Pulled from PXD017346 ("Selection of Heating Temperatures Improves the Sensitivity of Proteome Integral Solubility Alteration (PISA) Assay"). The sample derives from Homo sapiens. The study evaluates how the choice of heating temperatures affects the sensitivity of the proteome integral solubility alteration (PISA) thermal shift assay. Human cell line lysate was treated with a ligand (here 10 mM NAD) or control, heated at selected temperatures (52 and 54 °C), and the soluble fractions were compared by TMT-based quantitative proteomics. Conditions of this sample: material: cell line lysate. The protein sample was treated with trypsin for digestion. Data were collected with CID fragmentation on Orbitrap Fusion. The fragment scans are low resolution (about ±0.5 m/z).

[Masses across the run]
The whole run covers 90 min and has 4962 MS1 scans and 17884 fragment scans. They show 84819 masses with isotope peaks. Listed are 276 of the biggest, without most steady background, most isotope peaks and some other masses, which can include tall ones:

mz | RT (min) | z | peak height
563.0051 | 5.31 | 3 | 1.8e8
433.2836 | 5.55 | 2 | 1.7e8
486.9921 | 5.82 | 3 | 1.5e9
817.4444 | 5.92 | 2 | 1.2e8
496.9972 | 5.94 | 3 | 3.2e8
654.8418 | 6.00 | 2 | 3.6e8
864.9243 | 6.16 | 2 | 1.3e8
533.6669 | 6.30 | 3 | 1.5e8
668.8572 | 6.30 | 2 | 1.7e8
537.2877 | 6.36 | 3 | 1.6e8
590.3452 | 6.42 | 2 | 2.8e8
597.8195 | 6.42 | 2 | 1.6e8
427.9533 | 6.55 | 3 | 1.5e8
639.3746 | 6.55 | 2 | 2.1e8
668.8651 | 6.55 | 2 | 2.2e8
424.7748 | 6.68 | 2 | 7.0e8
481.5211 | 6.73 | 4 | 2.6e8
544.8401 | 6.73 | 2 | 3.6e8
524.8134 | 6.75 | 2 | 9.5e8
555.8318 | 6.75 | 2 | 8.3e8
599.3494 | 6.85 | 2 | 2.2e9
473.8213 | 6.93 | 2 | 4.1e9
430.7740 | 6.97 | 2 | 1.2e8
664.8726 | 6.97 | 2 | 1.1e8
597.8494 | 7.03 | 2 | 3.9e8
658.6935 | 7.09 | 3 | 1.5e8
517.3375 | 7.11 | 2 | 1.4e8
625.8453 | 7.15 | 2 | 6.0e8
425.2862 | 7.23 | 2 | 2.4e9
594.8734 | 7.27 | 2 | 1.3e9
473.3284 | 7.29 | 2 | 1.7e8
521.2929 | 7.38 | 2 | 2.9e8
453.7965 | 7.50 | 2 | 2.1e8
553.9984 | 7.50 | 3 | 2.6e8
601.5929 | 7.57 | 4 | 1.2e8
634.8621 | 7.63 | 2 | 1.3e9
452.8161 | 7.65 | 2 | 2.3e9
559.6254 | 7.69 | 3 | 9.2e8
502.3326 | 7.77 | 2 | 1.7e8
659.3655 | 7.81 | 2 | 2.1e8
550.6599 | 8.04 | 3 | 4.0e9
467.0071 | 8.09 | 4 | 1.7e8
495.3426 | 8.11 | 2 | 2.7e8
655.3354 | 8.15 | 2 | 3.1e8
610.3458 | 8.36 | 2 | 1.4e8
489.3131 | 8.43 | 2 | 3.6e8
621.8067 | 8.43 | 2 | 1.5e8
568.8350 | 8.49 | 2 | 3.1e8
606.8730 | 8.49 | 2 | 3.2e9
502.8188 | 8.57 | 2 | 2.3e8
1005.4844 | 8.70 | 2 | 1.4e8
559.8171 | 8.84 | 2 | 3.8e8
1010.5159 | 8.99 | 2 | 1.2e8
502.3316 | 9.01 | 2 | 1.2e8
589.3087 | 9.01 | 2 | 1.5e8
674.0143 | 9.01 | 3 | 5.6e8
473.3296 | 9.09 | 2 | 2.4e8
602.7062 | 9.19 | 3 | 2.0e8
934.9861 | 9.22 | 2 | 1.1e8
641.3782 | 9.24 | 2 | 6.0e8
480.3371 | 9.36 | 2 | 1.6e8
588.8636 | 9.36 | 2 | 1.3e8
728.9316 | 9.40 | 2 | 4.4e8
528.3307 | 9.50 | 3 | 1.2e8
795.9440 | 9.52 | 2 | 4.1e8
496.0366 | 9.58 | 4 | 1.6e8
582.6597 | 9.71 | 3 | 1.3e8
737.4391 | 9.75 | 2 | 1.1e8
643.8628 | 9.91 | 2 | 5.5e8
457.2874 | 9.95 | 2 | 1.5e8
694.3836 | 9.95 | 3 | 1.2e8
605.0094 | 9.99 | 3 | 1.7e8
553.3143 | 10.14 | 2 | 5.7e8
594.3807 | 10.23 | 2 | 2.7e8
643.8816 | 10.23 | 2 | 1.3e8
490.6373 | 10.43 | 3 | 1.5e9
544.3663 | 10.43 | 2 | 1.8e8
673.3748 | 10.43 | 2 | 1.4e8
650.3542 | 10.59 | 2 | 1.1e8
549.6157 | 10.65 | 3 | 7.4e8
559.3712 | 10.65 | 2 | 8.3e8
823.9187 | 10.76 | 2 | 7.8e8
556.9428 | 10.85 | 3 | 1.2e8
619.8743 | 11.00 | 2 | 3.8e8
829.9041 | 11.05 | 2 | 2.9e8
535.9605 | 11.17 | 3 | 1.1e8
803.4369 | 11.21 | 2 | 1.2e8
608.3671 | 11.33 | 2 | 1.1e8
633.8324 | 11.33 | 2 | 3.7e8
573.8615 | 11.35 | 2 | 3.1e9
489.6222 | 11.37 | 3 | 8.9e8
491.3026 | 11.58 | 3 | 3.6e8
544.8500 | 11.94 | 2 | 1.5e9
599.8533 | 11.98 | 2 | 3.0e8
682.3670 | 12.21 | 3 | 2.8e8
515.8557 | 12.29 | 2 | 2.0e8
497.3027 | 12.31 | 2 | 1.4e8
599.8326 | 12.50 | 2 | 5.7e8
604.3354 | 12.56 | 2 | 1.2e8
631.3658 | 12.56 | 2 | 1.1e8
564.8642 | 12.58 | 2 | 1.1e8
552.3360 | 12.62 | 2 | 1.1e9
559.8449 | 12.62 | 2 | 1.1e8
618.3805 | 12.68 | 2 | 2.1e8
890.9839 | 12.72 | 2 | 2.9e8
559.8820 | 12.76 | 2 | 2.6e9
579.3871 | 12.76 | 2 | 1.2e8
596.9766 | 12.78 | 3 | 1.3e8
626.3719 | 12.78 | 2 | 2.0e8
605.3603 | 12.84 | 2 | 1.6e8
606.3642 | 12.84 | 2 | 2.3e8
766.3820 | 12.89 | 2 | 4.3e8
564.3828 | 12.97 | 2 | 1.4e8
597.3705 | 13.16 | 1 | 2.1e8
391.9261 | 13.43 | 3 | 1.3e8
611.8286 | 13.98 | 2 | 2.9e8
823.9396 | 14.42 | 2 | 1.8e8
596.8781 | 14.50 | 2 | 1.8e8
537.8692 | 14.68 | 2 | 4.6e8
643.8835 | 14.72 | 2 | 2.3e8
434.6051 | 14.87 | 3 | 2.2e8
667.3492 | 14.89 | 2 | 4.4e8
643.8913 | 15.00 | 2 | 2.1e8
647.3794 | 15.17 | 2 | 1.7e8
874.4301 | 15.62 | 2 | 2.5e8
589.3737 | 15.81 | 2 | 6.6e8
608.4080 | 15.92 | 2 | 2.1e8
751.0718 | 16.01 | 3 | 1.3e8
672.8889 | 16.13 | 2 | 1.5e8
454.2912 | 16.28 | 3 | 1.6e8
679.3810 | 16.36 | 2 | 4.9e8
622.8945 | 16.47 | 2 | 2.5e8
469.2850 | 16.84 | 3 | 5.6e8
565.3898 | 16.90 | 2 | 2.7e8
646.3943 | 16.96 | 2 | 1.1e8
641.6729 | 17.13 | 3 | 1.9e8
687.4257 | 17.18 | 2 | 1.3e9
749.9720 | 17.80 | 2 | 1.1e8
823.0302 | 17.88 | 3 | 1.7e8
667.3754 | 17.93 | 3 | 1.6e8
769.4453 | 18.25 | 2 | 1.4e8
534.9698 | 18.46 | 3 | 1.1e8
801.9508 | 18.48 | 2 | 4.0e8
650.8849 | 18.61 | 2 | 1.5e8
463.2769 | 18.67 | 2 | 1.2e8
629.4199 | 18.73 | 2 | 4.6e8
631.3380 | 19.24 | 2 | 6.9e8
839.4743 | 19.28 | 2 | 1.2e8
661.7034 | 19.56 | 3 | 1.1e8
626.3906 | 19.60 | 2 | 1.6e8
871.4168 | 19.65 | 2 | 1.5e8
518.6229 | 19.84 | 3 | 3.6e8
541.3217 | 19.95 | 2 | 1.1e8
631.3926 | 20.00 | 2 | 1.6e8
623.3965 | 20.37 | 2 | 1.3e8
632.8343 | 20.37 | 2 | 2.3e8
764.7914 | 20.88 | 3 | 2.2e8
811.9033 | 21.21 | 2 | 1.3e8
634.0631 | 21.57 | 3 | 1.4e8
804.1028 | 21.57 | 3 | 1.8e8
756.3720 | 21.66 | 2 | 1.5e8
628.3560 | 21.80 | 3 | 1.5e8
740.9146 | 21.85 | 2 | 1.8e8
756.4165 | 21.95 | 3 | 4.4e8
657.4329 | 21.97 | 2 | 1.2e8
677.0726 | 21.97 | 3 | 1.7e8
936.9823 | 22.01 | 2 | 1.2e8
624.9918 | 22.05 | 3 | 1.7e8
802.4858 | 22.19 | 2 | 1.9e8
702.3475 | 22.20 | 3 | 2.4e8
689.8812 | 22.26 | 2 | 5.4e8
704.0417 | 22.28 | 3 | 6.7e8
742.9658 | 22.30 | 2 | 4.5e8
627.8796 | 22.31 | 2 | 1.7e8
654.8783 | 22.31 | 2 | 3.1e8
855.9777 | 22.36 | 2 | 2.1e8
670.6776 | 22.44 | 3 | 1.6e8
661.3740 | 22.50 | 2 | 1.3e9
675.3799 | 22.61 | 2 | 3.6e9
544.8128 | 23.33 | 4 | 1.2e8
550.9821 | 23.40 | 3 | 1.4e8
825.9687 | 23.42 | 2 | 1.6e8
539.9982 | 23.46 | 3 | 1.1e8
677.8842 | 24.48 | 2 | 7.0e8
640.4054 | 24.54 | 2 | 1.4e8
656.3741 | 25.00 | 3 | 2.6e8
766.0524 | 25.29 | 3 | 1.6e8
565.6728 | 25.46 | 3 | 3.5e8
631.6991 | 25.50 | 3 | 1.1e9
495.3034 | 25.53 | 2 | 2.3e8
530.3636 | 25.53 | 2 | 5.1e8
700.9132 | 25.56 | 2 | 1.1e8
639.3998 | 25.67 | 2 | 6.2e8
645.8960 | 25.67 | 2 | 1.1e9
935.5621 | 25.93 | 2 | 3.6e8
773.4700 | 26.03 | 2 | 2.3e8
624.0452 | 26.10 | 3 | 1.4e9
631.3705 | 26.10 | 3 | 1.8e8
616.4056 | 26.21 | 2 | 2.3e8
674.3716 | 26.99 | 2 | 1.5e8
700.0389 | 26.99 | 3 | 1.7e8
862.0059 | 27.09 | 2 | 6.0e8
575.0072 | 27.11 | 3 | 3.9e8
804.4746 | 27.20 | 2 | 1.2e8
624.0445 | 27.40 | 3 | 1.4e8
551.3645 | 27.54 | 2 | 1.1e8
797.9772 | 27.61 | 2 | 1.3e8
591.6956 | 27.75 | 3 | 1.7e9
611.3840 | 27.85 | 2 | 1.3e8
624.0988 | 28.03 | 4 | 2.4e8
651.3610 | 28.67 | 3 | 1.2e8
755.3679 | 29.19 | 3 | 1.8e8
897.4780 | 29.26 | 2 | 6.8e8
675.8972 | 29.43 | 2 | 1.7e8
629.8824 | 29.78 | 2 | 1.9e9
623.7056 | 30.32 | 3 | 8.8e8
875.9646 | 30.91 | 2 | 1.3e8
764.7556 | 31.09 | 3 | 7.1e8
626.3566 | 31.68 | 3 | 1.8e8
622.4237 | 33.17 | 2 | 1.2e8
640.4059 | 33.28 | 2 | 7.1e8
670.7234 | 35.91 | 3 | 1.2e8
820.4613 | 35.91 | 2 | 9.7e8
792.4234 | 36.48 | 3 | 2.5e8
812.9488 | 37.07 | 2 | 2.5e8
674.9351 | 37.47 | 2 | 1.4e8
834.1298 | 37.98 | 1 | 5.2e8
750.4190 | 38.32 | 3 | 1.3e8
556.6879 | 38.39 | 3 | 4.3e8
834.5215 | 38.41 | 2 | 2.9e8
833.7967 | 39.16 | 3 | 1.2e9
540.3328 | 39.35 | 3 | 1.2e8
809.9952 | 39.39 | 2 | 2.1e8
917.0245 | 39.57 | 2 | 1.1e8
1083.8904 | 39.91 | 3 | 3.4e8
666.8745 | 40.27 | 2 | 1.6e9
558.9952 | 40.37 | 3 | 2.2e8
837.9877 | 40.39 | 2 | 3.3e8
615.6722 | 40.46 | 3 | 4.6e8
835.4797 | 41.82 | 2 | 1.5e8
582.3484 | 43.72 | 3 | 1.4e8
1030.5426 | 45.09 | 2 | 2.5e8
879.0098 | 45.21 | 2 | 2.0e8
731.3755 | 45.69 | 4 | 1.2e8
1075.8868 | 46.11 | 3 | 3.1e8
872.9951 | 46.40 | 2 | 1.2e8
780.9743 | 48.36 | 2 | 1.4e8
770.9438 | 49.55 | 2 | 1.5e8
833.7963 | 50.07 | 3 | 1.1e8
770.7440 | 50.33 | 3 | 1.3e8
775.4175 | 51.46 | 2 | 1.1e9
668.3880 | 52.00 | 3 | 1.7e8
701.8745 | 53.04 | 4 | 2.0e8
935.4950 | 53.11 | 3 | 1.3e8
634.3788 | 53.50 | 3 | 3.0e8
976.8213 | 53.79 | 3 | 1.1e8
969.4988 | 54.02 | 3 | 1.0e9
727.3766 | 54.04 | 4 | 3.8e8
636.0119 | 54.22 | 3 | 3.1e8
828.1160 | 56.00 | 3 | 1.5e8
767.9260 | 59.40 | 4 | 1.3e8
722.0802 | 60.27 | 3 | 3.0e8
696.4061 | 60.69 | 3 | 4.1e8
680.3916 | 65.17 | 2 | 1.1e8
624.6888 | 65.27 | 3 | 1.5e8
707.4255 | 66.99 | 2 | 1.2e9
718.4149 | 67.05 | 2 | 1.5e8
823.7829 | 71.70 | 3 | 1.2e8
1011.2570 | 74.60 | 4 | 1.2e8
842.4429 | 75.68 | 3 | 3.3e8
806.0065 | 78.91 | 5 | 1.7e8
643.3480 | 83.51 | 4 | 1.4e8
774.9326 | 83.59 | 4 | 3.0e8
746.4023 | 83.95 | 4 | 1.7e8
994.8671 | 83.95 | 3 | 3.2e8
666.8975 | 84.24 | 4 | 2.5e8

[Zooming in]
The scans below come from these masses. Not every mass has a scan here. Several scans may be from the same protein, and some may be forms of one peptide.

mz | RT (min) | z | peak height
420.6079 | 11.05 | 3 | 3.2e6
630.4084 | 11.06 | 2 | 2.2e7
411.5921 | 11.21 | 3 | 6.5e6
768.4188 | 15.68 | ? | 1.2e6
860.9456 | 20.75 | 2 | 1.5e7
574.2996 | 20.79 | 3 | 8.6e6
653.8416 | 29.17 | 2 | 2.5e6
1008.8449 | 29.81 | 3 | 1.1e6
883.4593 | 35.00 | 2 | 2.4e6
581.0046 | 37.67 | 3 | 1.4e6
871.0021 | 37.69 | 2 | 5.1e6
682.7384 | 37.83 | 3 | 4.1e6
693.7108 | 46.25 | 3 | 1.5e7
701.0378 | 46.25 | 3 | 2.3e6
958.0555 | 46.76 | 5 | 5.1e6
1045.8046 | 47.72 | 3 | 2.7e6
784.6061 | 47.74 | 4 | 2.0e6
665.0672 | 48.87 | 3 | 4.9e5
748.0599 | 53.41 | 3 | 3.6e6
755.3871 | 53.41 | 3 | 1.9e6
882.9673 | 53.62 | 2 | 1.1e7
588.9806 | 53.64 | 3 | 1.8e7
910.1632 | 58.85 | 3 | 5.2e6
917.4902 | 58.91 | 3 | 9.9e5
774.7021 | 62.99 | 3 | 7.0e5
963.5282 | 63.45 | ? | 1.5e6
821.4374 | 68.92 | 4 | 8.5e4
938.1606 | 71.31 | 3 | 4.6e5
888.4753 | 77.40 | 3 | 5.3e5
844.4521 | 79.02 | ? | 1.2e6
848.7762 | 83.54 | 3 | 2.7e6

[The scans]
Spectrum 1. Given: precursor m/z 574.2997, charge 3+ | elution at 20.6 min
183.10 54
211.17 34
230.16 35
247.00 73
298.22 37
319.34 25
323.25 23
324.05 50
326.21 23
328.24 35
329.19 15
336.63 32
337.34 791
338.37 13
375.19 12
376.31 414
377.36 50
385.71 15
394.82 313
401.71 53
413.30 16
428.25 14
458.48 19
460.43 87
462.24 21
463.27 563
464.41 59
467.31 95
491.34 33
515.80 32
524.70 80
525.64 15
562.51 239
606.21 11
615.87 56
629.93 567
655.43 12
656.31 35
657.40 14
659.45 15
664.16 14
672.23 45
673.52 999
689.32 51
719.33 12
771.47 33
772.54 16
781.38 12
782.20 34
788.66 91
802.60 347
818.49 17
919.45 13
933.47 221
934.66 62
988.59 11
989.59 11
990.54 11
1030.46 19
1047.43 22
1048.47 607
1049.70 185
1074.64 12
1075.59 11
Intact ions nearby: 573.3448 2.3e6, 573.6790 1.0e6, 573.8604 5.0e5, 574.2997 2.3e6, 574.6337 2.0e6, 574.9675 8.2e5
ID: [+229.1629]-NDDDIMDPISK[+229.1629] (0.99)
Peak annotations:
- y4^2+, 337.34
- y1, 376.31
- y1 isotope, 377.36
- y5^2+, 394.82
- b5^2+, 401.71
- y6^2+, 460.43
- y2, 463.27
- y2 isotope, 464.41
- b6^2+, 467.31
- b7-18^2+, 515.80
- b7^2+, 524.70
- b9^2+, 629.93
- b4-17, 672.23
- y4, 673.52
- b4, 689.32
- y5-17, 771.47
- y5-17 isotope, 772.54
- y5, 788.66
- b5, 802.60
- b6, 933.47
- b6 isotope, 934.66
- b7, 1048.47

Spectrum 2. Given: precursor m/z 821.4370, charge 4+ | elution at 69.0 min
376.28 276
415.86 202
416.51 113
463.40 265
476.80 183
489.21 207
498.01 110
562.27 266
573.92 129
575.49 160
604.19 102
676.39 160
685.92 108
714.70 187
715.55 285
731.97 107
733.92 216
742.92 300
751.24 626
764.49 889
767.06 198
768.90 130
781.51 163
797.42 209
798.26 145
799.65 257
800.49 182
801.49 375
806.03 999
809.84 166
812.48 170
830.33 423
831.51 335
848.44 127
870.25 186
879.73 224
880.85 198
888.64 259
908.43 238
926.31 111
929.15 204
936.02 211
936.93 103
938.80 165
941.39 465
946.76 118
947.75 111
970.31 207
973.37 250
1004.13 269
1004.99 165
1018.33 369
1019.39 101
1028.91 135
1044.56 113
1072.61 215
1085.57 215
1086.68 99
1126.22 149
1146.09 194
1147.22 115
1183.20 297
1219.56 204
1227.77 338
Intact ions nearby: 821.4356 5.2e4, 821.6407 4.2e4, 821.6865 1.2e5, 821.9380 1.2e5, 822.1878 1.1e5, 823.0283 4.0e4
ID: [+229.1629]-ELIETLWNLGDHELLHM[+15.9949]YPGNVSK[+229.1629] (0.80); else other (0.20)
Peak annotations:
- y1, 376.28
- y6^2+, 415.86
- y2, 463.40
- y3, 562.27
- y4, 676.39
- y16^3+, 685.92
- b17^3+, 764.49
- b5-18, 797.42
- y6, 830.33

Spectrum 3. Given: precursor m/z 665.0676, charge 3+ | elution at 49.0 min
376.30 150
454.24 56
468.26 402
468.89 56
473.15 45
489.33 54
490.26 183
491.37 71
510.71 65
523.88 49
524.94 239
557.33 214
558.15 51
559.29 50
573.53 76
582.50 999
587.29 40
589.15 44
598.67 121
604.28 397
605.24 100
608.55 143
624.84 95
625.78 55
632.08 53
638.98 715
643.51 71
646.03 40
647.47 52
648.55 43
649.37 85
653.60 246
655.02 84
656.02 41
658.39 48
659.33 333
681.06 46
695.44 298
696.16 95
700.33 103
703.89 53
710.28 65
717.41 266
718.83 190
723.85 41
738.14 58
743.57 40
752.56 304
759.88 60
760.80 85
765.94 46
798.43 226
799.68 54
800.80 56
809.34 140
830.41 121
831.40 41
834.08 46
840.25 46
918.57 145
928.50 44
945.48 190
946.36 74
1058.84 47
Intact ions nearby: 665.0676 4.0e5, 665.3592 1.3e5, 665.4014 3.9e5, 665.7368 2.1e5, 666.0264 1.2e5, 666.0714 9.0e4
ID: [+229.1629]-LVN[+0.9840]LQHLDLLNNK[+229.1629] (0.95)
Peak annotations:
- y1, 376.30
- b6^2+, 468.26
- y2, 490.26
- y2 isotope, 491.37
- b7^2+, 524.94
- b3, 557.33
- b3 isotope, 558.15
- b8^2+, 582.50
- y3-17, 587.29
- y8^2+, 598.67
- y3, 604.28
- y3 isotope, 605.24
- b9^2+, 638.98
- precursor-18^3+, 659.33
- b10^2+, 695.44
- y4-17, 700.33
- y4, 717.41
- y10^2+, 718.83
- b11^2+, 752.56
- b5, 798.43
- b12^2+, 809.34
- y5, 830.41
- y5 isotope, 831.40
- y6-17, 928.50
- y6, 945.48
- y6 isotope, 946.36

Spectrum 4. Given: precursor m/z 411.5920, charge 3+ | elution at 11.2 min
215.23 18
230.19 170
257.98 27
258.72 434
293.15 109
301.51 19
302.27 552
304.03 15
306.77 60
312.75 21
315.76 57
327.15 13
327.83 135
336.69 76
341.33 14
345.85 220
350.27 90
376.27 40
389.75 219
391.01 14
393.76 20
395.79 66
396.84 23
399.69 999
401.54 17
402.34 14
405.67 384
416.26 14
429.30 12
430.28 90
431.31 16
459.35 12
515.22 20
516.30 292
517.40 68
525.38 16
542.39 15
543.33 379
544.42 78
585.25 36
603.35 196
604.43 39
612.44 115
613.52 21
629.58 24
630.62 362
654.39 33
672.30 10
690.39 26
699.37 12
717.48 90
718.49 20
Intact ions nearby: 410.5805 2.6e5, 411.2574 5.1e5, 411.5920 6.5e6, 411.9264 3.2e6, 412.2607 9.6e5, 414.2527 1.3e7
ID: [+229.1629]-LSLSSGT[-18.0106]K[+229.1629] (0.90)
Peak annotations:
- y2^2+, 230.19
- y3^2+, 258.72
- y4-18^2+, 293.15
- y4^2+, 302.27
- b4-18^2+, 306.77
- b4^2+, 315.76
- y5-18^2+, 336.69
- y5^2+, 345.85
- b5-18^2+, 350.27
- y1, 376.27
- precursor-18^3+, 405.67
- b2, 430.28
- b2 isotope, 431.31
- y3, 516.30
- y3 isotope, 517.40
- b3, 543.33
- b3 isotope, 544.42
- y4, 603.35
- y4 isotope, 604.43
- b4-18, 612.44
- b4-18 isotope, 613.52
- y5, 690.39
- b5, 717.48
- b5 isotope, 718.49

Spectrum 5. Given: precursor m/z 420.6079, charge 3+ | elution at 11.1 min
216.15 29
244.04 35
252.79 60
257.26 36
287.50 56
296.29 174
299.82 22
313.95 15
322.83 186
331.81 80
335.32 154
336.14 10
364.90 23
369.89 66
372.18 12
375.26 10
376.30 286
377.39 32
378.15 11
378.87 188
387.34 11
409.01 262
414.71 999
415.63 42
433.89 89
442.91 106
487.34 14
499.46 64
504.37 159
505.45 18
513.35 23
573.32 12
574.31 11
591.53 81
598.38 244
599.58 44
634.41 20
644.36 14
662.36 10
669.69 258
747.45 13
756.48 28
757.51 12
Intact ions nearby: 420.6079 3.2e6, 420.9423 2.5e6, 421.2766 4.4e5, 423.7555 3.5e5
ID: [+229.1629]-VGLVASQK[+229.1629] (0.99)
Peak annotations:
- y2^2+, 252.79
- y3^2+, 296.29
- b4^2+, 299.82
- y4-18^2+, 322.83
- y4^2+, 331.81
- b5^2+, 335.32
- b6-18^2+, 369.89
- y1, 376.30
- y1 isotope, 377.39
- b6^2+, 378.87
- precursor-18^3+, 414.71
- b7-18^2+, 433.89
- b7^2+, 442.91
- b3, 499.46
- y2, 504.37
- y2 isotope, 505.45
- y3, 591.53
- b4, 598.38
- b5, 669.69
- b6, 756.48
- b6 isotope, 757.51

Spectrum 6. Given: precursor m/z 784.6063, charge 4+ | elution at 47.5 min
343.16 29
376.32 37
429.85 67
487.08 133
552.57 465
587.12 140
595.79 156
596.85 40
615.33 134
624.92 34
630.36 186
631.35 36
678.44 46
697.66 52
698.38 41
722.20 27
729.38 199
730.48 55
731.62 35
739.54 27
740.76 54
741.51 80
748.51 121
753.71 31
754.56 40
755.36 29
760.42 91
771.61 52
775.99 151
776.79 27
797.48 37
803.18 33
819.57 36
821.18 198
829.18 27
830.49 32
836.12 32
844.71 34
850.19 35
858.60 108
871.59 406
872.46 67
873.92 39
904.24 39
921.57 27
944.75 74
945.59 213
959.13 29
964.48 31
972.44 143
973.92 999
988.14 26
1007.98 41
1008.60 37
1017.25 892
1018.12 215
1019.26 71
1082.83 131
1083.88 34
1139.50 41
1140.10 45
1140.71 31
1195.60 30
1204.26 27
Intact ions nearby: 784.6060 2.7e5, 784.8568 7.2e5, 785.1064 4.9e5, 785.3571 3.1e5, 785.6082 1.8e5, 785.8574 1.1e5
ID: [+229.1629]-VMGIVENMSGFTC[+57.0215]PHC[+57.0215]TEC[+57.0215]TSVFSR (0.99)
Peak annotations:
- b7^2+, 487.08
- b8^2+, 552.57
- b9^2+, 595.79
- b4, 630.36
- b4 isotope, 631.35
- b5, 729.38
- b5 isotope, 730.48
- y12^2+, 740.76
- b12^2+, 748.51
- y13^2+, 821.18
- b6, 858.60
- y14^2+, 871.59
- b15^2+, 945.59
- b7, 972.44
- y17^2+, 1017.25
- y18^2+, 1082.83
- y19^2+, 1139.50

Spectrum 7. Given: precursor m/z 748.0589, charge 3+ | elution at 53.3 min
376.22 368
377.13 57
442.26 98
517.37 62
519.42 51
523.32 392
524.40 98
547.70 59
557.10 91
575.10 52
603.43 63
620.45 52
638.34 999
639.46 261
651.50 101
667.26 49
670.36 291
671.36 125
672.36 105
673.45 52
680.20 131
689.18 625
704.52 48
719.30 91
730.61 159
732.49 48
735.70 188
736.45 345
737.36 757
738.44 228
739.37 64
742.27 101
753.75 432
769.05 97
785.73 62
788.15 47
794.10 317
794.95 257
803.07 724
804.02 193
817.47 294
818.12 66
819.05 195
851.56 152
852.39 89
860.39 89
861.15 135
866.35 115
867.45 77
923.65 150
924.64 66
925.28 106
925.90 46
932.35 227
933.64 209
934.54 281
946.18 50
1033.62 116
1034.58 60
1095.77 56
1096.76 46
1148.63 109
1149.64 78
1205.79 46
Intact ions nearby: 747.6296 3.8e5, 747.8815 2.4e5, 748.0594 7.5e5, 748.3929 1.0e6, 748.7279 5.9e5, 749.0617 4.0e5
ID: [+229.1629]-VIDIFDTDGNGEVDFK[+229.1629] (0.99)
Peak annotations:
- y1, 376.22
- y1 isotope, 377.13
- b2, 442.26
- y7^2+, 519.42
- y2, 523.32
- y2 isotope, 524.40
- y8^2+, 547.70
- b9^2+, 603.43
- y3, 638.34
- y3 isotope, 639.46
- b10-18^2+, 651.50
- b4, 670.36
- b4 isotope, 671.36
- b11^2+, 689.18
- y4-18, 719.30
- y4, 737.36
- y4 isotope, 738.44
- precursor-18^3+, 742.27
- b12^2+, 753.75
- b13-18^2+, 794.10
- b13^2+, 803.07
- b5, 817.47
- b14-18^2+, 851.56
- b14^2+, 860.39
- y5, 866.35
- y5 isotope, 867.45
- b6, 932.35
- b7, 1033.62
- b7 isotope, 1034.58
- b8, 1148.63
- b8 isotope, 1149.64

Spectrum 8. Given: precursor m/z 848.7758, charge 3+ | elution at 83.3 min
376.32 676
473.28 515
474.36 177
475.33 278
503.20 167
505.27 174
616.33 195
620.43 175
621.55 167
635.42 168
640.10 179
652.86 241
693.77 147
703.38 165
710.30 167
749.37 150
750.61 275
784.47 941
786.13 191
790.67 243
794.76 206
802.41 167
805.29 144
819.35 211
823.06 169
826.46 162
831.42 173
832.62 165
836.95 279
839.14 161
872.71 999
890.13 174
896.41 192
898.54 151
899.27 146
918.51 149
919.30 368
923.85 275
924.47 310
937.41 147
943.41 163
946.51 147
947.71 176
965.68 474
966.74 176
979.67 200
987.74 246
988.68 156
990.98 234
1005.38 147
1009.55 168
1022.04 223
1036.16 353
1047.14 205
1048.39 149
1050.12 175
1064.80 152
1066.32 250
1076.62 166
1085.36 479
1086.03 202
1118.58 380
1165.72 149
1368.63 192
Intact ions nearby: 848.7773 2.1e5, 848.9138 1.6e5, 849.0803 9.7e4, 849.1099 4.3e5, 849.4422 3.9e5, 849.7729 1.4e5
ID: [+229.1629]-FLTDLFAQLTDEATDEEK[+229.1629] (0.90)
Peak annotations:
- y1, 376.32
- y2, 505.27
- y3-18, 616.33
- b9^2+, 640.10
- y4, 749.37
- b5, 819.35
- b13-18^2+, 839.14
- b14^2+, 898.54
- b17^2+, 1085.36
- b8 or y8, 1165.72

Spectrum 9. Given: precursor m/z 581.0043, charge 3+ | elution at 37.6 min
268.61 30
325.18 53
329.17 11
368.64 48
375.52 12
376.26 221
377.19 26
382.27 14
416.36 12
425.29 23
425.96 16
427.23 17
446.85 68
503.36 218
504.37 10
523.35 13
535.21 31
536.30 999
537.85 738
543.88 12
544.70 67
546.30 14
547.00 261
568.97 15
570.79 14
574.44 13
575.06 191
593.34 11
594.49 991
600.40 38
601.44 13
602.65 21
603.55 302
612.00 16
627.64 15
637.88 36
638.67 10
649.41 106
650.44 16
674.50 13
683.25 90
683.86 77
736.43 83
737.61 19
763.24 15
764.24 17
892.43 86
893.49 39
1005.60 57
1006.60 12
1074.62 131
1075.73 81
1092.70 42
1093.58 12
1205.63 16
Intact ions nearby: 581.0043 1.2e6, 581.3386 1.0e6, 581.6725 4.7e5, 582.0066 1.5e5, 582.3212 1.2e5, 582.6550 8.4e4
ID: [+229.1629]-VTGIYELSLC[+57.0215]K[+229.1629] (0.99)
Peak annotations:
- y2^2+, 268.61
- y3^2+, 325.18
- y4^2+, 368.64
- y1, 376.26
- y1 isotope, 377.19
- y5^2+, 425.29
- b6^2+, 446.85
- b7^2+, 503.36
- y2, 536.30
- b8-18^2+, 537.85
- b8^2+, 547.00
- precursor-18^3+, 575.06
- b9-18^2+, 594.49
- b4, 600.40
- b4 isotope, 601.44
- b9^2+, 603.55
- y3, 649.41
- y3 isotope, 650.44
- b10^2+, 683.25
- y4, 736.43
- y4 isotope, 737.61
- b6, 892.43
- b6 isotope, 893.49
- b7, 1005.60
- b7 isotope, 1006.60
- b8-18, 1074.62
- b8-18 isotope, 1075.73
- b8, 1092.70
- b8 isotope, 1093.58

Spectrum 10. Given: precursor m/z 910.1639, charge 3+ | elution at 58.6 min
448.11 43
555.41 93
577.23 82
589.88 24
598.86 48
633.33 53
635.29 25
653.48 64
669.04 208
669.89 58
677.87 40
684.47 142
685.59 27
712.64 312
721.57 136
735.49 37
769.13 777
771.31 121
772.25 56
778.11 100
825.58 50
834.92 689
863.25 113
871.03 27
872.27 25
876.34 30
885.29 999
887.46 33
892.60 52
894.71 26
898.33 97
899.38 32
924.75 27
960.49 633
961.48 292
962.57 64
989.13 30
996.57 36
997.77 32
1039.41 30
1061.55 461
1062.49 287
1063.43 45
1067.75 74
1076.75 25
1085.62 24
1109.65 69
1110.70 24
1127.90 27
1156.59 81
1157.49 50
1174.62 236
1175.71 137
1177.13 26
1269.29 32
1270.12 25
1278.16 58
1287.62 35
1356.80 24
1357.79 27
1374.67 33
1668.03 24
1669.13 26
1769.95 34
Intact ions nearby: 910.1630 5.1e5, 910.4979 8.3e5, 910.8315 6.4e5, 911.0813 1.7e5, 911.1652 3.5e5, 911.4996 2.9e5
ID: [+229.1629]-LDIISPQLSSASLLTPQSAEC[+57.0215]LR (0.99)
Peak annotations:
- y3, 448.11
- b8^2+, 555.41
- y4, 577.23
- y11-18^2+, 635.29
- b11-18^2+, 669.04
- b11^2+, 677.87
- b4, 684.47
- b4 isotope, 685.59
- b12-18^2+, 712.64
- b12^2+, 721.57
- y6, 735.49
- b13-18^2+, 769.13
- b5, 771.31
- b5 isotope, 772.25
- b13^2+, 778.11
- b14-18^2+, 825.58
- b14^2+, 834.92
- y7, 863.25
- b15^2+, 885.29
- y8, 960.49
- y8 isotope, 961.48
- b7, 996.57
- y9, 1061.55
- y9 isotope, 1062.49
- b19-18^2+, 1067.75
- b19^2+, 1076.75
- b8, 1109.65
- b8 isotope, 1110.70
- y10-18, 1156.59
- y10-18 isotope, 1157.49
- y10, 1174.62
- y10 isotope, 1175.71
- y11, 1287.62
- y12, 1374.67
- b14, 1668.03
- b14 isotope, 1669.13

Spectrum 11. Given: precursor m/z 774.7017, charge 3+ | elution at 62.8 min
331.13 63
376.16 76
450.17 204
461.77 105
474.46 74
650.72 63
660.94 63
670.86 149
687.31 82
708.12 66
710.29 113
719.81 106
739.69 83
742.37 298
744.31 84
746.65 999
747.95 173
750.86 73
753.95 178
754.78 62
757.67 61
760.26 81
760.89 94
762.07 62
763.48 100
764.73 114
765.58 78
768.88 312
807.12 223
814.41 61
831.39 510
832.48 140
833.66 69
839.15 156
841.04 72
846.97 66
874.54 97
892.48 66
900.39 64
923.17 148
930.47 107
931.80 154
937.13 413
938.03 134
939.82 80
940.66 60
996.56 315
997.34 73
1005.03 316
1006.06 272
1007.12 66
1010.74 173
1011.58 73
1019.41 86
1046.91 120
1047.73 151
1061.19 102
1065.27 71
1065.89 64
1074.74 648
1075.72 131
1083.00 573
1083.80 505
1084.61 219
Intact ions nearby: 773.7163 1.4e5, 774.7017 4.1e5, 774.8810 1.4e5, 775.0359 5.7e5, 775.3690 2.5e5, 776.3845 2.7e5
ID: [+229.1629]-TLNASDVLSAMEEMEFQR + a sodium ion in place of a proton (+21.982 Da) (site open) (0.40); else other (0.60)
Peak annotations:
- b1, 331.13
- y3, 450.17
- y5, 710.29
- b12^2+, 742.37
- y12^2+, 746.65
- precursor-18^3+, 768.88
- b13^2+, 807.12
- b6-17, 814.41
- b6, 831.39
- b6 isotope, 832.48
- y6, 839.15
- b7, 930.47
- b15^2+, 937.13
- y16^2+, 939.82
- y17^2+, 996.56
- b16^2+, 1010.74
- b17^2+, 1074.74

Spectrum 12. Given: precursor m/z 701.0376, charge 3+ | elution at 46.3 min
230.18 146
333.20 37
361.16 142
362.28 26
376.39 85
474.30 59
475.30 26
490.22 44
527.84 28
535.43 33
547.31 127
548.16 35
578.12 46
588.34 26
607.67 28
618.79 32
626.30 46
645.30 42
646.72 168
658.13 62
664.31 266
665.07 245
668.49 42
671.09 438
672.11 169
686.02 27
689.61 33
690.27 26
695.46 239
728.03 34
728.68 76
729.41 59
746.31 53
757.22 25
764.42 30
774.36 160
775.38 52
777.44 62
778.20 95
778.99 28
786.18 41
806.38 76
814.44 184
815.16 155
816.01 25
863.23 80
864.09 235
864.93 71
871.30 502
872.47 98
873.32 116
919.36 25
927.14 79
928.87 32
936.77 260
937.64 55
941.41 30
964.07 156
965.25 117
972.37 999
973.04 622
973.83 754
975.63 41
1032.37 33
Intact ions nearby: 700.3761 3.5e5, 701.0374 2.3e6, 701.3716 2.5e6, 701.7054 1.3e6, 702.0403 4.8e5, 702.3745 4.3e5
ID: no confident match

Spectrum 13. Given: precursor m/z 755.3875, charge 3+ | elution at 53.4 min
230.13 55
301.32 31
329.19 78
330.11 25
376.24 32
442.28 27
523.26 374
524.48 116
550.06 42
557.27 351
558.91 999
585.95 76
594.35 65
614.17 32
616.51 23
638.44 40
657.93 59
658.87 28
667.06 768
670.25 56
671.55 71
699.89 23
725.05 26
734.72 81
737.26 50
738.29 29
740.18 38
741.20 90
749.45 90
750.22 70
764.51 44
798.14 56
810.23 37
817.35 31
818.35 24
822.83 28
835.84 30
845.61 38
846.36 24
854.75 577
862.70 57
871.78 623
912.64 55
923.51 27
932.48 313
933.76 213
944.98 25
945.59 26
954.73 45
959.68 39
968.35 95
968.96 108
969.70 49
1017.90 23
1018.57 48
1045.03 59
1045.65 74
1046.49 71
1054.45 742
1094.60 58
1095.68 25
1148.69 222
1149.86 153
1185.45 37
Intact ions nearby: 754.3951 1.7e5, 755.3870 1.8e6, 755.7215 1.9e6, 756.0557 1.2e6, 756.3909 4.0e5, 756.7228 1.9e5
Compared with scan 7, the neutral mass is about 21.99 Da heavier. Recurring here: scan 7's b2, b4, b5, b6, y1, y2, y3 and y4. Shifted by that mass, divided by the ion's charge: that scan's b11^2+ to 699.89, b14^2+ to 871.78.
ID: [+229.1629]-VIDIFDTDGNGEVDFK[+229.1629] with a sodium ion in place of a proton (+21.982 Da); the site is not settled (0.90)
Peak annotations:
- b1, 329.19
- y1, 376.24
- b2, 442.28
- y2, 523.26
- b3, 557.27
- y9^2+, 616.51
- y3, 638.44
- y10^2+, 667.06
- b4, 670.25
- b11^2+, 699.89
- y4, 737.26
- y4 isotope, 738.29
- precursor-18^3+, 749.45
- b5, 817.35
- y13^2+, 854.75
- b14^2+, 871.78
- y6, 923.51
- b6, 932.48
- b15^2+, 944.98
- y15^2+, 968.96
- y8, 1094.60
- y8 isotope, 1095.68

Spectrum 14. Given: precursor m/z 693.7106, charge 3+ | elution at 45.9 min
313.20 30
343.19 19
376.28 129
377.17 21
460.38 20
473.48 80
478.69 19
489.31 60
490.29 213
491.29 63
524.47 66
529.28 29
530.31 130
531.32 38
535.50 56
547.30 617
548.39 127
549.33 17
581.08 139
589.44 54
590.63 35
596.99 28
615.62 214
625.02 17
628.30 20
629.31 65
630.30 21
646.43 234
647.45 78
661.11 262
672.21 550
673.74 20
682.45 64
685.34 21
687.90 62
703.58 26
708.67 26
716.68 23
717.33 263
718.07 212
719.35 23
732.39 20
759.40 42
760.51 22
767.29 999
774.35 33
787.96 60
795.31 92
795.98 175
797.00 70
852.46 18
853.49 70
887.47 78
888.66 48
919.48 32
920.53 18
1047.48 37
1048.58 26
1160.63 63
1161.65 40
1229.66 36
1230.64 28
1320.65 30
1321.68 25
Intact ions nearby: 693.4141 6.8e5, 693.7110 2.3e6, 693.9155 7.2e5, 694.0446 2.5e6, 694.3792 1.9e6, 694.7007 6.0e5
ID: [+229.1629]-MLGNEIC[+57.0215]LC[+57.0215]IVGNK[+229.1629] (0.99)
Peak annotations:
- y1, 376.28
- y1 isotope, 377.17
- y6^2+, 460.38
- y2, 490.29
- y2 isotope, 491.29
- y3-18, 529.28
- y3-17, 530.31
- y3, 547.30
- y3 isotope, 548.39
- b8^2+, 581.08
- y8^2+, 596.99
- y4, 646.43
- y4 isotope, 647.45
- b9^2+, 661.11
- b10^2+, 717.33
- y10^2+, 718.07
- y5, 759.40
- y5 isotope, 760.51
- b11^2+, 767.29
- b5, 774.35
- b12^2+, 795.31
- b6, 887.47
- b6 isotope, 888.66
- y6, 919.48
- y6 isotope, 920.53
- b7, 1047.48
- b7 isotope, 1048.58
- b8, 1160.63
- b8 isotope, 1161.65
- b9, 1320.65
- b9 isotope, 1321.68

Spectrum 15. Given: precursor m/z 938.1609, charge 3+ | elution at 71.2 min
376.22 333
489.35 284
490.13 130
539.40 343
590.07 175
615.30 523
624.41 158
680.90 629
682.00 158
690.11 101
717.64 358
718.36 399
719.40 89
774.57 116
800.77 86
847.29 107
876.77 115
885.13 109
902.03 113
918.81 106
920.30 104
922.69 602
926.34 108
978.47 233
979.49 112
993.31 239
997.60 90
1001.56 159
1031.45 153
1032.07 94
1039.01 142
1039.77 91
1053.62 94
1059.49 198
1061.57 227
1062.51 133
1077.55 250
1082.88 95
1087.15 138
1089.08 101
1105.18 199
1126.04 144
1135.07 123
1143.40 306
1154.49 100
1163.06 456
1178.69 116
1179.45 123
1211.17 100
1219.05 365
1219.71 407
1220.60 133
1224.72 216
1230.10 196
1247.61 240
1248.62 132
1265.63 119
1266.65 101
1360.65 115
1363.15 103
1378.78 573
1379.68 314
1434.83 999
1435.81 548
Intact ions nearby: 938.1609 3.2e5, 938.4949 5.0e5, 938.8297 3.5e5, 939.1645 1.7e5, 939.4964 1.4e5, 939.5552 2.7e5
ID: [+229.1629]-LC[+57.0215]TGWMVTSLPLYNDDDLLK[+229.1629] (0.99)
Peak annotations:
- y1, 376.22
- y2, 489.35
- b7^2+, 539.40
- b10-18^2+, 680.90
- b10^2+, 690.11
- y4, 717.64
- y10^2+, 718.36
- y11^2+, 774.57
- b5, 847.29
- b13^2+, 876.77
- b6, 978.47
- b6 isotope, 979.49
- b7-18, 1059.49
- y7, 1061.57
- y7 isotope, 1062.51
- b7, 1077.55
- y17^2+, 1105.18
- b18^2+, 1163.06
- b8, 1178.69
- b19^2+, 1219.05
- y8, 1224.72
- b9-18, 1247.61
- b9-18 isotope, 1248.62
- b9, 1265.63
- b9 isotope, 1266.65
- b10-18, 1360.65
- b10, 1378.78
- b10 isotope, 1379.68
- y10, 1434.83
- y10 isotope, 1435.81

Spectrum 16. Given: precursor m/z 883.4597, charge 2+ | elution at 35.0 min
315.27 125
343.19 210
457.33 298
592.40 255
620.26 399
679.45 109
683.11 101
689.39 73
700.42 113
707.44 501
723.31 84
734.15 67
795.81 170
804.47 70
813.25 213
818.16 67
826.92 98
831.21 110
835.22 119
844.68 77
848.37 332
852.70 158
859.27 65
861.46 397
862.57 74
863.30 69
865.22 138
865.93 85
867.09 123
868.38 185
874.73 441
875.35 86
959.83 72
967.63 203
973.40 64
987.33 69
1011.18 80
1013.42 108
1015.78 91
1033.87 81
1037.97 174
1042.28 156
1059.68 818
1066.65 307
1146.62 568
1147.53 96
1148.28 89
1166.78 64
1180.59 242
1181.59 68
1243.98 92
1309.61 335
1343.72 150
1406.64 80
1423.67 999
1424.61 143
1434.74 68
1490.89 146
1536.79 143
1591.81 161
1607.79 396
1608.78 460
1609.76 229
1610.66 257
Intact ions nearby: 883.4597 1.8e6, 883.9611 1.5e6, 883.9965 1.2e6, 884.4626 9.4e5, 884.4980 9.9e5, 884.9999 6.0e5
ID: [+229.1629]-INYSPYVNYFTR (0.99)
Peak annotations:
- a1, 315.27
- b1, 343.19
- b2, 457.33
- a3, 592.40
- b3, 620.26
- a4, 679.45
- b4-18, 689.39
- y5, 700.42
- b4, 707.44
- b5, 804.47
- precursor-18^2+, 874.73
- b6, 967.63
- y8, 1059.68
- b7, 1066.65
- y9, 1146.62
- y9 isotope, 1147.53
- b8, 1180.59
- b8 isotope, 1181.59
- y10, 1309.61
- b9, 1343.72
- y11-17, 1406.64
- y11, 1423.67
- y11 isotope, 1424.61
- b10, 1490.89
- b11, 1591.81

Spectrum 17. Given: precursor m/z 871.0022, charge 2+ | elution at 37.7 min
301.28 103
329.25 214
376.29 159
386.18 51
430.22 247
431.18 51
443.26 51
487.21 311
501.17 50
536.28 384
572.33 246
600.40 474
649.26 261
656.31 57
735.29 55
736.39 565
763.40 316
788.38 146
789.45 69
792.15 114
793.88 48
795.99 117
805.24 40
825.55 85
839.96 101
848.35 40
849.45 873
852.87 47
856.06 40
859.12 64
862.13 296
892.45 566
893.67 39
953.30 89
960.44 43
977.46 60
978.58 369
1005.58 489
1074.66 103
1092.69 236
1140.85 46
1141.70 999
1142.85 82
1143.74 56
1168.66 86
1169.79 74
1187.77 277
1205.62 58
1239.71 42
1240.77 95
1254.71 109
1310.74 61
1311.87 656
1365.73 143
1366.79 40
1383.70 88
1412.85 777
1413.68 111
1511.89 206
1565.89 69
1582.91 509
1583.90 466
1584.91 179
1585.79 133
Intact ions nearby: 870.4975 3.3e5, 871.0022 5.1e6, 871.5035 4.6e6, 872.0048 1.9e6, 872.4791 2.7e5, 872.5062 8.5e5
Same neutral mass as scan 9, in a different charge state and at about the same time. Shared peaks include that scan's b4, b6, b7, b8, y1, y2, y3 and y4.
ID: [+229.1629]-VTGIYELSLC[+57.0215]K[+229.1629] (0.99)
Peak annotations:
- a1, 301.28
- b1, 329.25
- y1, 376.29
- b2, 430.22
- b2 isotope, 431.18
- b3, 487.21
- y2, 536.28
- a4, 572.33
- b4, 600.40
- y3, 649.26
- y9^2+, 656.31
- y4, 736.39
- b5, 763.40
- y5, 849.45
- precursor-18^2+, 862.13
- b6, 892.45
- y6-18, 960.44
- a7, 977.46
- y6, 978.58
- b7, 1005.58
- b8-18, 1074.66
- b8, 1092.69
- y7, 1141.70
- y7 isotope, 1142.85
- b9-18, 1187.77
- b9, 1205.62
- y8, 1254.71
- y9, 1311.87
- b10, 1365.73
- b10 isotope, 1366.79
- y10, 1412.85
- y10 isotope, 1413.68

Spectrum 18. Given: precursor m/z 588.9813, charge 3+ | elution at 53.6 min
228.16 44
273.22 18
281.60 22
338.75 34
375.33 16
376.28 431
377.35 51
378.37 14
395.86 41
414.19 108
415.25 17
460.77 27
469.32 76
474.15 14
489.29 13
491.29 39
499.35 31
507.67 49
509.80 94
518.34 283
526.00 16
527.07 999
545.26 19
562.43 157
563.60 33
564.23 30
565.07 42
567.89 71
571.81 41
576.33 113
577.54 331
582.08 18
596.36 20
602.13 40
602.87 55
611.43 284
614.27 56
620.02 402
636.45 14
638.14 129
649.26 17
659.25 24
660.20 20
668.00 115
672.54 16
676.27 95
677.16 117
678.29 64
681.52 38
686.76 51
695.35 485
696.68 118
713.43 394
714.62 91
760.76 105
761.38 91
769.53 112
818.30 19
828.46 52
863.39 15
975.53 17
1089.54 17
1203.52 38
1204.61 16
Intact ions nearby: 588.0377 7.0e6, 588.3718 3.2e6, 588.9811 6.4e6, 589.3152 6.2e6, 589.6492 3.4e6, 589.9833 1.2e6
ID: LNWLSVDFNNWK[+229.1629] (0.99)
Peak annotations:
- b2, 228.16
- y2^2+, 281.60
- y3^2+, 338.75
- y1, 376.28
- y1 isotope, 377.35
- y4^2+, 395.86
- b3, 414.19
- b3 isotope, 415.25
- y5^2+, 469.32
- a4, 499.35
- y6^2+, 527.07
- y2, 562.43
- y2 isotope, 563.60
- y7^2+, 576.33
- b5, 614.27
- y8^2+, 620.02
- y3-17, 659.25
- y9^2+ or y3, 676.27
- b11^2+, 695.35
- b6, 713.43
- b6 isotope, 714.62
- y10^2+, 769.53
- b7, 828.46
- b9, 1089.54
- b10, 1203.52
- b10 isotope, 1204.61

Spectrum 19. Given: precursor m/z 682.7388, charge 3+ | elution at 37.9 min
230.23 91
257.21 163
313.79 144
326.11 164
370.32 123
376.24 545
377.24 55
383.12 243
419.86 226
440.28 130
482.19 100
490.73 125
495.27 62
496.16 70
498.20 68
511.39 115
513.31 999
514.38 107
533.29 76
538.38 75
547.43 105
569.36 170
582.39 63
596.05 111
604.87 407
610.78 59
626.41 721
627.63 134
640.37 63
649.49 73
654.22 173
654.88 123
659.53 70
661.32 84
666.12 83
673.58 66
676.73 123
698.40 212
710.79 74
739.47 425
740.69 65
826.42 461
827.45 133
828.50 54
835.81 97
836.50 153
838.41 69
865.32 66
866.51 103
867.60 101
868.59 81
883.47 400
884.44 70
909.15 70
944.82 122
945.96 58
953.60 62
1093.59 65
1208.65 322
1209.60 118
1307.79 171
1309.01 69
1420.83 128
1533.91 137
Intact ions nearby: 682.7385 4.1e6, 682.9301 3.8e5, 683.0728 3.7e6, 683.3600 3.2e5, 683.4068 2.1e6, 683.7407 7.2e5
ID: [+229.1629]-PIEEQGPLDVIIHK[+229.1629] (0.99)
Peak annotations:
- y2^2+, 257.21
- y3^2+, 313.79
- y4^2+, 370.32
- y1, 376.24
- y1 isotope, 377.24
- y5^2+, 419.86
- b2, 440.28
- b7^2+, 490.73
- y2-18, 495.27
- y2, 513.31
- y2 isotope, 514.38
- b8-18^2+, 538.38
- b8^2+, 547.43
- b3, 569.36
- y8^2+, 582.39
- b9-18^2+, 596.05
- b9^2+, 604.87
- y9^2+, 610.78
- y3, 626.41
- b10^2+, 654.22
- y10-18^2+, 666.12
- precursor-18^3+, 676.73
- b4, 698.40
- b11^2+, 710.79
- y4, 739.47
- b5, 826.42
- b5 isotope, 827.45
- b13^2+, 835.81
- b6-17, 866.51
- b6, 883.47
- b6 isotope, 884.44
- y6, 953.60
- b8, 1093.59
- b9, 1208.65
- b9 isotope, 1209.60
- b10, 1307.79
- b11, 1420.83
- b12, 1533.91

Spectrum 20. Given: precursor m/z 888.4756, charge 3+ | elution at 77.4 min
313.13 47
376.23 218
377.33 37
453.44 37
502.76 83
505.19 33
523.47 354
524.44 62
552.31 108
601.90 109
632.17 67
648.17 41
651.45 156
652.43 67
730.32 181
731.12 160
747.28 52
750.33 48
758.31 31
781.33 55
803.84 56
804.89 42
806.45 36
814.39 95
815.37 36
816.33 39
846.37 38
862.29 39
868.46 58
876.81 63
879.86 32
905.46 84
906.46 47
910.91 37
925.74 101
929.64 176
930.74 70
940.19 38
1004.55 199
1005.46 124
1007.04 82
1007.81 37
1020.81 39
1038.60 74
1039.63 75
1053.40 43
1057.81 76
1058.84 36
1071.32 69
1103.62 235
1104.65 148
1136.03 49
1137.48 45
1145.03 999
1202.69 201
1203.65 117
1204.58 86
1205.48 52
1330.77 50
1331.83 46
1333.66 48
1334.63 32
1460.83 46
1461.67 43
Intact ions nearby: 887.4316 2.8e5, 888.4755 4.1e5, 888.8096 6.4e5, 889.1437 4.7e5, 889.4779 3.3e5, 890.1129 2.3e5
ID: [+229.1629]-SVDNLFVVVQEFQDYQFK[+229.1629] (0.99)
Peak annotations:
- y1, 376.23
- y1 isotope, 377.33
- b7^2+, 502.76
- y2, 523.47
- y2 isotope, 524.44
- b8^2+, 552.31
- b9^2+, 601.90
- y3, 651.45
- y3 isotope, 652.43
- b11^2+ or a5, 730.32
- b5, 758.31
- b12^2+, 803.84
- y4, 814.39
- y4 isotope, 815.37
- y12^2+, 879.86
- b6, 905.46
- b6 isotope, 906.46
- b14^2+, 925.74
- y5, 929.64
- y5 isotope, 930.74
- b7, 1004.55
- b7 isotope, 1005.46
- b15^2+, 1007.04
- b8, 1103.62
- b8 isotope, 1104.65
- b17^2+, 1145.03
- b9, 1202.69
- b9 isotope, 1203.65
- y7, 1204.58
- y7 isotope, 1205.48
- b10, 1330.77
- b10 isotope, 1331.83
- y8, 1333.66
- y8 isotope, 1334.63

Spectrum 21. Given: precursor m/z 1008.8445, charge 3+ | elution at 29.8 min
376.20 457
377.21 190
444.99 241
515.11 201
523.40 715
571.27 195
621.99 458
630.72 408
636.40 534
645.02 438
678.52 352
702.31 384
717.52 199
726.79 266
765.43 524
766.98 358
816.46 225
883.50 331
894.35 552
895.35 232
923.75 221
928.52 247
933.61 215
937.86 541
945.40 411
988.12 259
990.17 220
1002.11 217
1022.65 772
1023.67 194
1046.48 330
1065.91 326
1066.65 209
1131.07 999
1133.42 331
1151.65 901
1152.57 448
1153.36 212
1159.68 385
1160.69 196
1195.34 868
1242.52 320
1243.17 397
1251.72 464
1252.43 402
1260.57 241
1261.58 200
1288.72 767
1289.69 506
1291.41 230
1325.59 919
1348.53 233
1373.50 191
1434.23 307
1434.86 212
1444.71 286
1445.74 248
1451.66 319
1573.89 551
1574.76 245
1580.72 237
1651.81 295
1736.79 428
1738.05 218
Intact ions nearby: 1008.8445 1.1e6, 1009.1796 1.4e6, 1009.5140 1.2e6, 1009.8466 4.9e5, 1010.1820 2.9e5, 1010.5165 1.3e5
ID: [+229.1629]-TNGAENETLTLAEYHEQEEIFK[+229.1629] (0.99)
Peak annotations:
- y1, 376.20
- b2, 444.99
- y2, 523.40
- y3, 636.40
- y8^2+, 645.02
- b11-18^2+, 678.52
- b5, 702.31
- y4, 765.43
- b6, 816.46
- y5, 894.35
- y5 isotope, 895.35
- b15-18^2+ or b7-17, 928.52
- y13^2+, 933.61
- b15^2+, 937.86
- b7, 945.40
- y14^2+, 990.17
- b16^2+, 1002.11
- y6, 1022.65
- y6 isotope, 1023.67
- b8, 1046.48
- b17^2+, 1065.91
- y7, 1151.65
- y7 isotope, 1152.57
- b9, 1159.68
- b9 isotope, 1160.69
- b19^2+, 1195.34
- b10-18 or b20-18^2+, 1242.52
- b20^2+, 1251.72
- b10, 1260.57
- b10 isotope, 1261.58
- y8, 1288.72
- y8 isotope, 1289.69
- b21^2+, 1325.59
- b11, 1373.50
- b12, 1444.71
- b12 isotope, 1445.74
- y9, 1451.66
- b13, 1573.89
- b13 isotope, 1574.76
- y10, 1580.72
- y11, 1651.81
- b14, 1736.79

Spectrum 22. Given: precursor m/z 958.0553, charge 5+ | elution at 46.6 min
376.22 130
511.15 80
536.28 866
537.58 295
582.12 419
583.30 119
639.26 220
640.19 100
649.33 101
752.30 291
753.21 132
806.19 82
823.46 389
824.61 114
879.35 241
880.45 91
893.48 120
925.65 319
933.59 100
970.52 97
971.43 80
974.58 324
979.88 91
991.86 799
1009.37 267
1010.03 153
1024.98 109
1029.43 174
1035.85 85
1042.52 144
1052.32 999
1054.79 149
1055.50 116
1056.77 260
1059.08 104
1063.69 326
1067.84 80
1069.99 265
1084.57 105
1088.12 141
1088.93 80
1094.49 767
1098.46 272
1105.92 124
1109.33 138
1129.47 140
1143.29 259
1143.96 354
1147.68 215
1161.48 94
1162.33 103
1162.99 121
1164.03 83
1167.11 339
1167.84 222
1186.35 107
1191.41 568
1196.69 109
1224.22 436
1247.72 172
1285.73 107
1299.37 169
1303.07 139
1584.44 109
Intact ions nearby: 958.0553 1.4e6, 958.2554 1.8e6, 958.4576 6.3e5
ID: not identified

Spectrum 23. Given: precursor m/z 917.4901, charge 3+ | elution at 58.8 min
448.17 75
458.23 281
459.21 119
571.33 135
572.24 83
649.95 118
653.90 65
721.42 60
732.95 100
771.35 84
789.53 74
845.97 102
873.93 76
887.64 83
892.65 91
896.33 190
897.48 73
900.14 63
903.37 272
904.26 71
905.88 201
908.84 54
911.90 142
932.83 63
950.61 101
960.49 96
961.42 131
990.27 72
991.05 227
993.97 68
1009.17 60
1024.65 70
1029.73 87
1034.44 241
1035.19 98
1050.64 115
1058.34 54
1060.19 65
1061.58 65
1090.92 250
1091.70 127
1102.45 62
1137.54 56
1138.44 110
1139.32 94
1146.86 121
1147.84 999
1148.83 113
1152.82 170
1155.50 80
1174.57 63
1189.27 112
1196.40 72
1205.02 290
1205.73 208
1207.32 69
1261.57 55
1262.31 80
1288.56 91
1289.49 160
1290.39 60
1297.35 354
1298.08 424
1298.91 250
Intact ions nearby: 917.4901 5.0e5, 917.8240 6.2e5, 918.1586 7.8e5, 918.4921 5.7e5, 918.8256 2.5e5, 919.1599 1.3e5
ID: none found

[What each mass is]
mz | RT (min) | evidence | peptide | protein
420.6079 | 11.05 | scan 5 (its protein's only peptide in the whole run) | [+229.1629]-VGLVASQK[+229.1629] | GBA1 (rests on one peptide)
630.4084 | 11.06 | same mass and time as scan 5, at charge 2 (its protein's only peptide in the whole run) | [+229.1629]-VGLVASQK[+229.1629] | GBA1 (rests on one peptide)
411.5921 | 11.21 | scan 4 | [+229.1629]-LSLSSGT[-18.0106]K[+229.1629] | PPP4R3A
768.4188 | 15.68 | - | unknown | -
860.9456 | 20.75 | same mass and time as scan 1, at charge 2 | [+229.1629]-NDDDIMDPISK[+229.1629] | PPP4R3A
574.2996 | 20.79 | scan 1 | [+229.1629]-NDDDIMDPISK[+229.1629] | PPP4R3A
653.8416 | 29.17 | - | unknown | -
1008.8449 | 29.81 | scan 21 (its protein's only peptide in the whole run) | [+229.1629]-TNGAENETLTLAEYHEQEEIFK[+229.1629] | TLK2 (or a close relative) (rests on one peptide)
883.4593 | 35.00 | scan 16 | [+229.1629]-INYSPYVNYFTR | DPY19L4
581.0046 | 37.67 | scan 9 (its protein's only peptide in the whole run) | [+229.1629]-VTGIYELSLC[+57.0215]K[+229.1629] | KIF1B (rests on one peptide)
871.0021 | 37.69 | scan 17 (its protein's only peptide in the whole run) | [+229.1629]-VTGIYELSLC[+57.0215]K[+229.1629] | KIF1B (rests on one peptide)
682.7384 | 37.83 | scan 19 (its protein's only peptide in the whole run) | [+229.1629]-PIEEQGPLDVIIHK[+229.1629] | ITPK1 (rests on one peptide)
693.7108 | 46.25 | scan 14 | [+229.1629]-MLGNEIC[+57.0215]LC[+57.0215]IVGNK[+229.1629] | RAB21
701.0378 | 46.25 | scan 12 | unknown | -
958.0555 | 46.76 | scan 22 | unknown | -
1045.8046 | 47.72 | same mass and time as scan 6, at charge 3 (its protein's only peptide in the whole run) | [+229.1629]-VMGIVENMSGFTC[+57.0215]PHC[+57.0215]TEC[+57.0215]TSVFSR | NUBP2 (rests on one peptide)
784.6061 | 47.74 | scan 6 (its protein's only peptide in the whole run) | [+229.1629]-VMGIVENMSGFTC[+57.0215]PHC[+57.0215]TEC[+57.0215]TSVFSR | NUBP2 (rests on one peptide)
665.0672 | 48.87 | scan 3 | [+229.1629]-LVN[+0.9840]LQHLDLLNNK[+229.1629] | LRRC59
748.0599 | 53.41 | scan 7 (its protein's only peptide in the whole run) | [+229.1629]-VIDIFDTDGNGEVDFK[+229.1629] | PPP3R1 (rests on one peptide)
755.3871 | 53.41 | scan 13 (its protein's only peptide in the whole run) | [+229.1629]-VIDIFDTDGNGEVDFK[+229.1629] with a sodium ion in place of a proton (+21.982 Da) (unlocalised) | PPP3R1 (rests on one peptide)
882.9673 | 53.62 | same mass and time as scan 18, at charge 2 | LNWLSVDFNNWK[+229.1629] | PTGES3
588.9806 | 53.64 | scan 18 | LNWLSVDFNNWK[+229.1629] | PTGES3
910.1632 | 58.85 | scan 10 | [+229.1629]-LDIISPQLSSASLLTPQSAEC[+57.0215]LR | TRIP11
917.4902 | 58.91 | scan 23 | unknown | -
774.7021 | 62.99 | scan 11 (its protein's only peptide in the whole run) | [+229.1629]-TLNASDVLSAMEEMEFQR, carrying a sodium ion in place of a proton (+21.982 Da) at an undetermined site (only a guess) | POLE3, if the peptide is right (rests on one peptide)
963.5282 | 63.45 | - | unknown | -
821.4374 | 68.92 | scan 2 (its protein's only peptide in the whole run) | [+229.1629]-ELIETLWNLGDHELLHM[+15.9949]YPGNVSK[+229.1629] (uncertain) | POLG2, if the peptide is right (rests on one peptide)
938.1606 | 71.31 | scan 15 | [+229.1629]-LC[+57.0215]TGWMVTSLPLYNDDDLLK[+229.1629] | DPY19L4
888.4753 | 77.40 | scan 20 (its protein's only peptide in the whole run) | [+229.1629]-SVDNLFVVVQEFQDYQFK[+229.1629] | THUMPD3 (rests on one peptide)
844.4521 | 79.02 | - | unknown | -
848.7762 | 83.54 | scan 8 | [+229.1629]-FLTDLFAQLTDEATDEEK[+229.1629] | PPP4R3A

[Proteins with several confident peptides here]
- Scans 1, 4 and 8: 3 peptides of Serine/threonine-protein phosphatase 4 regulatory subunit 3A (PPP4R3A, Q6IN85). These scans cover residues 310-327, 705-715 and 746-753 of its 833 residues.
- Scans 15 and 16: 2 peptides of Probable C-mannosyltransferase DPY19L4 (DPY19L4, Q7Z388). These scans cover residues 593-612 and 692-703 of its 723 residues.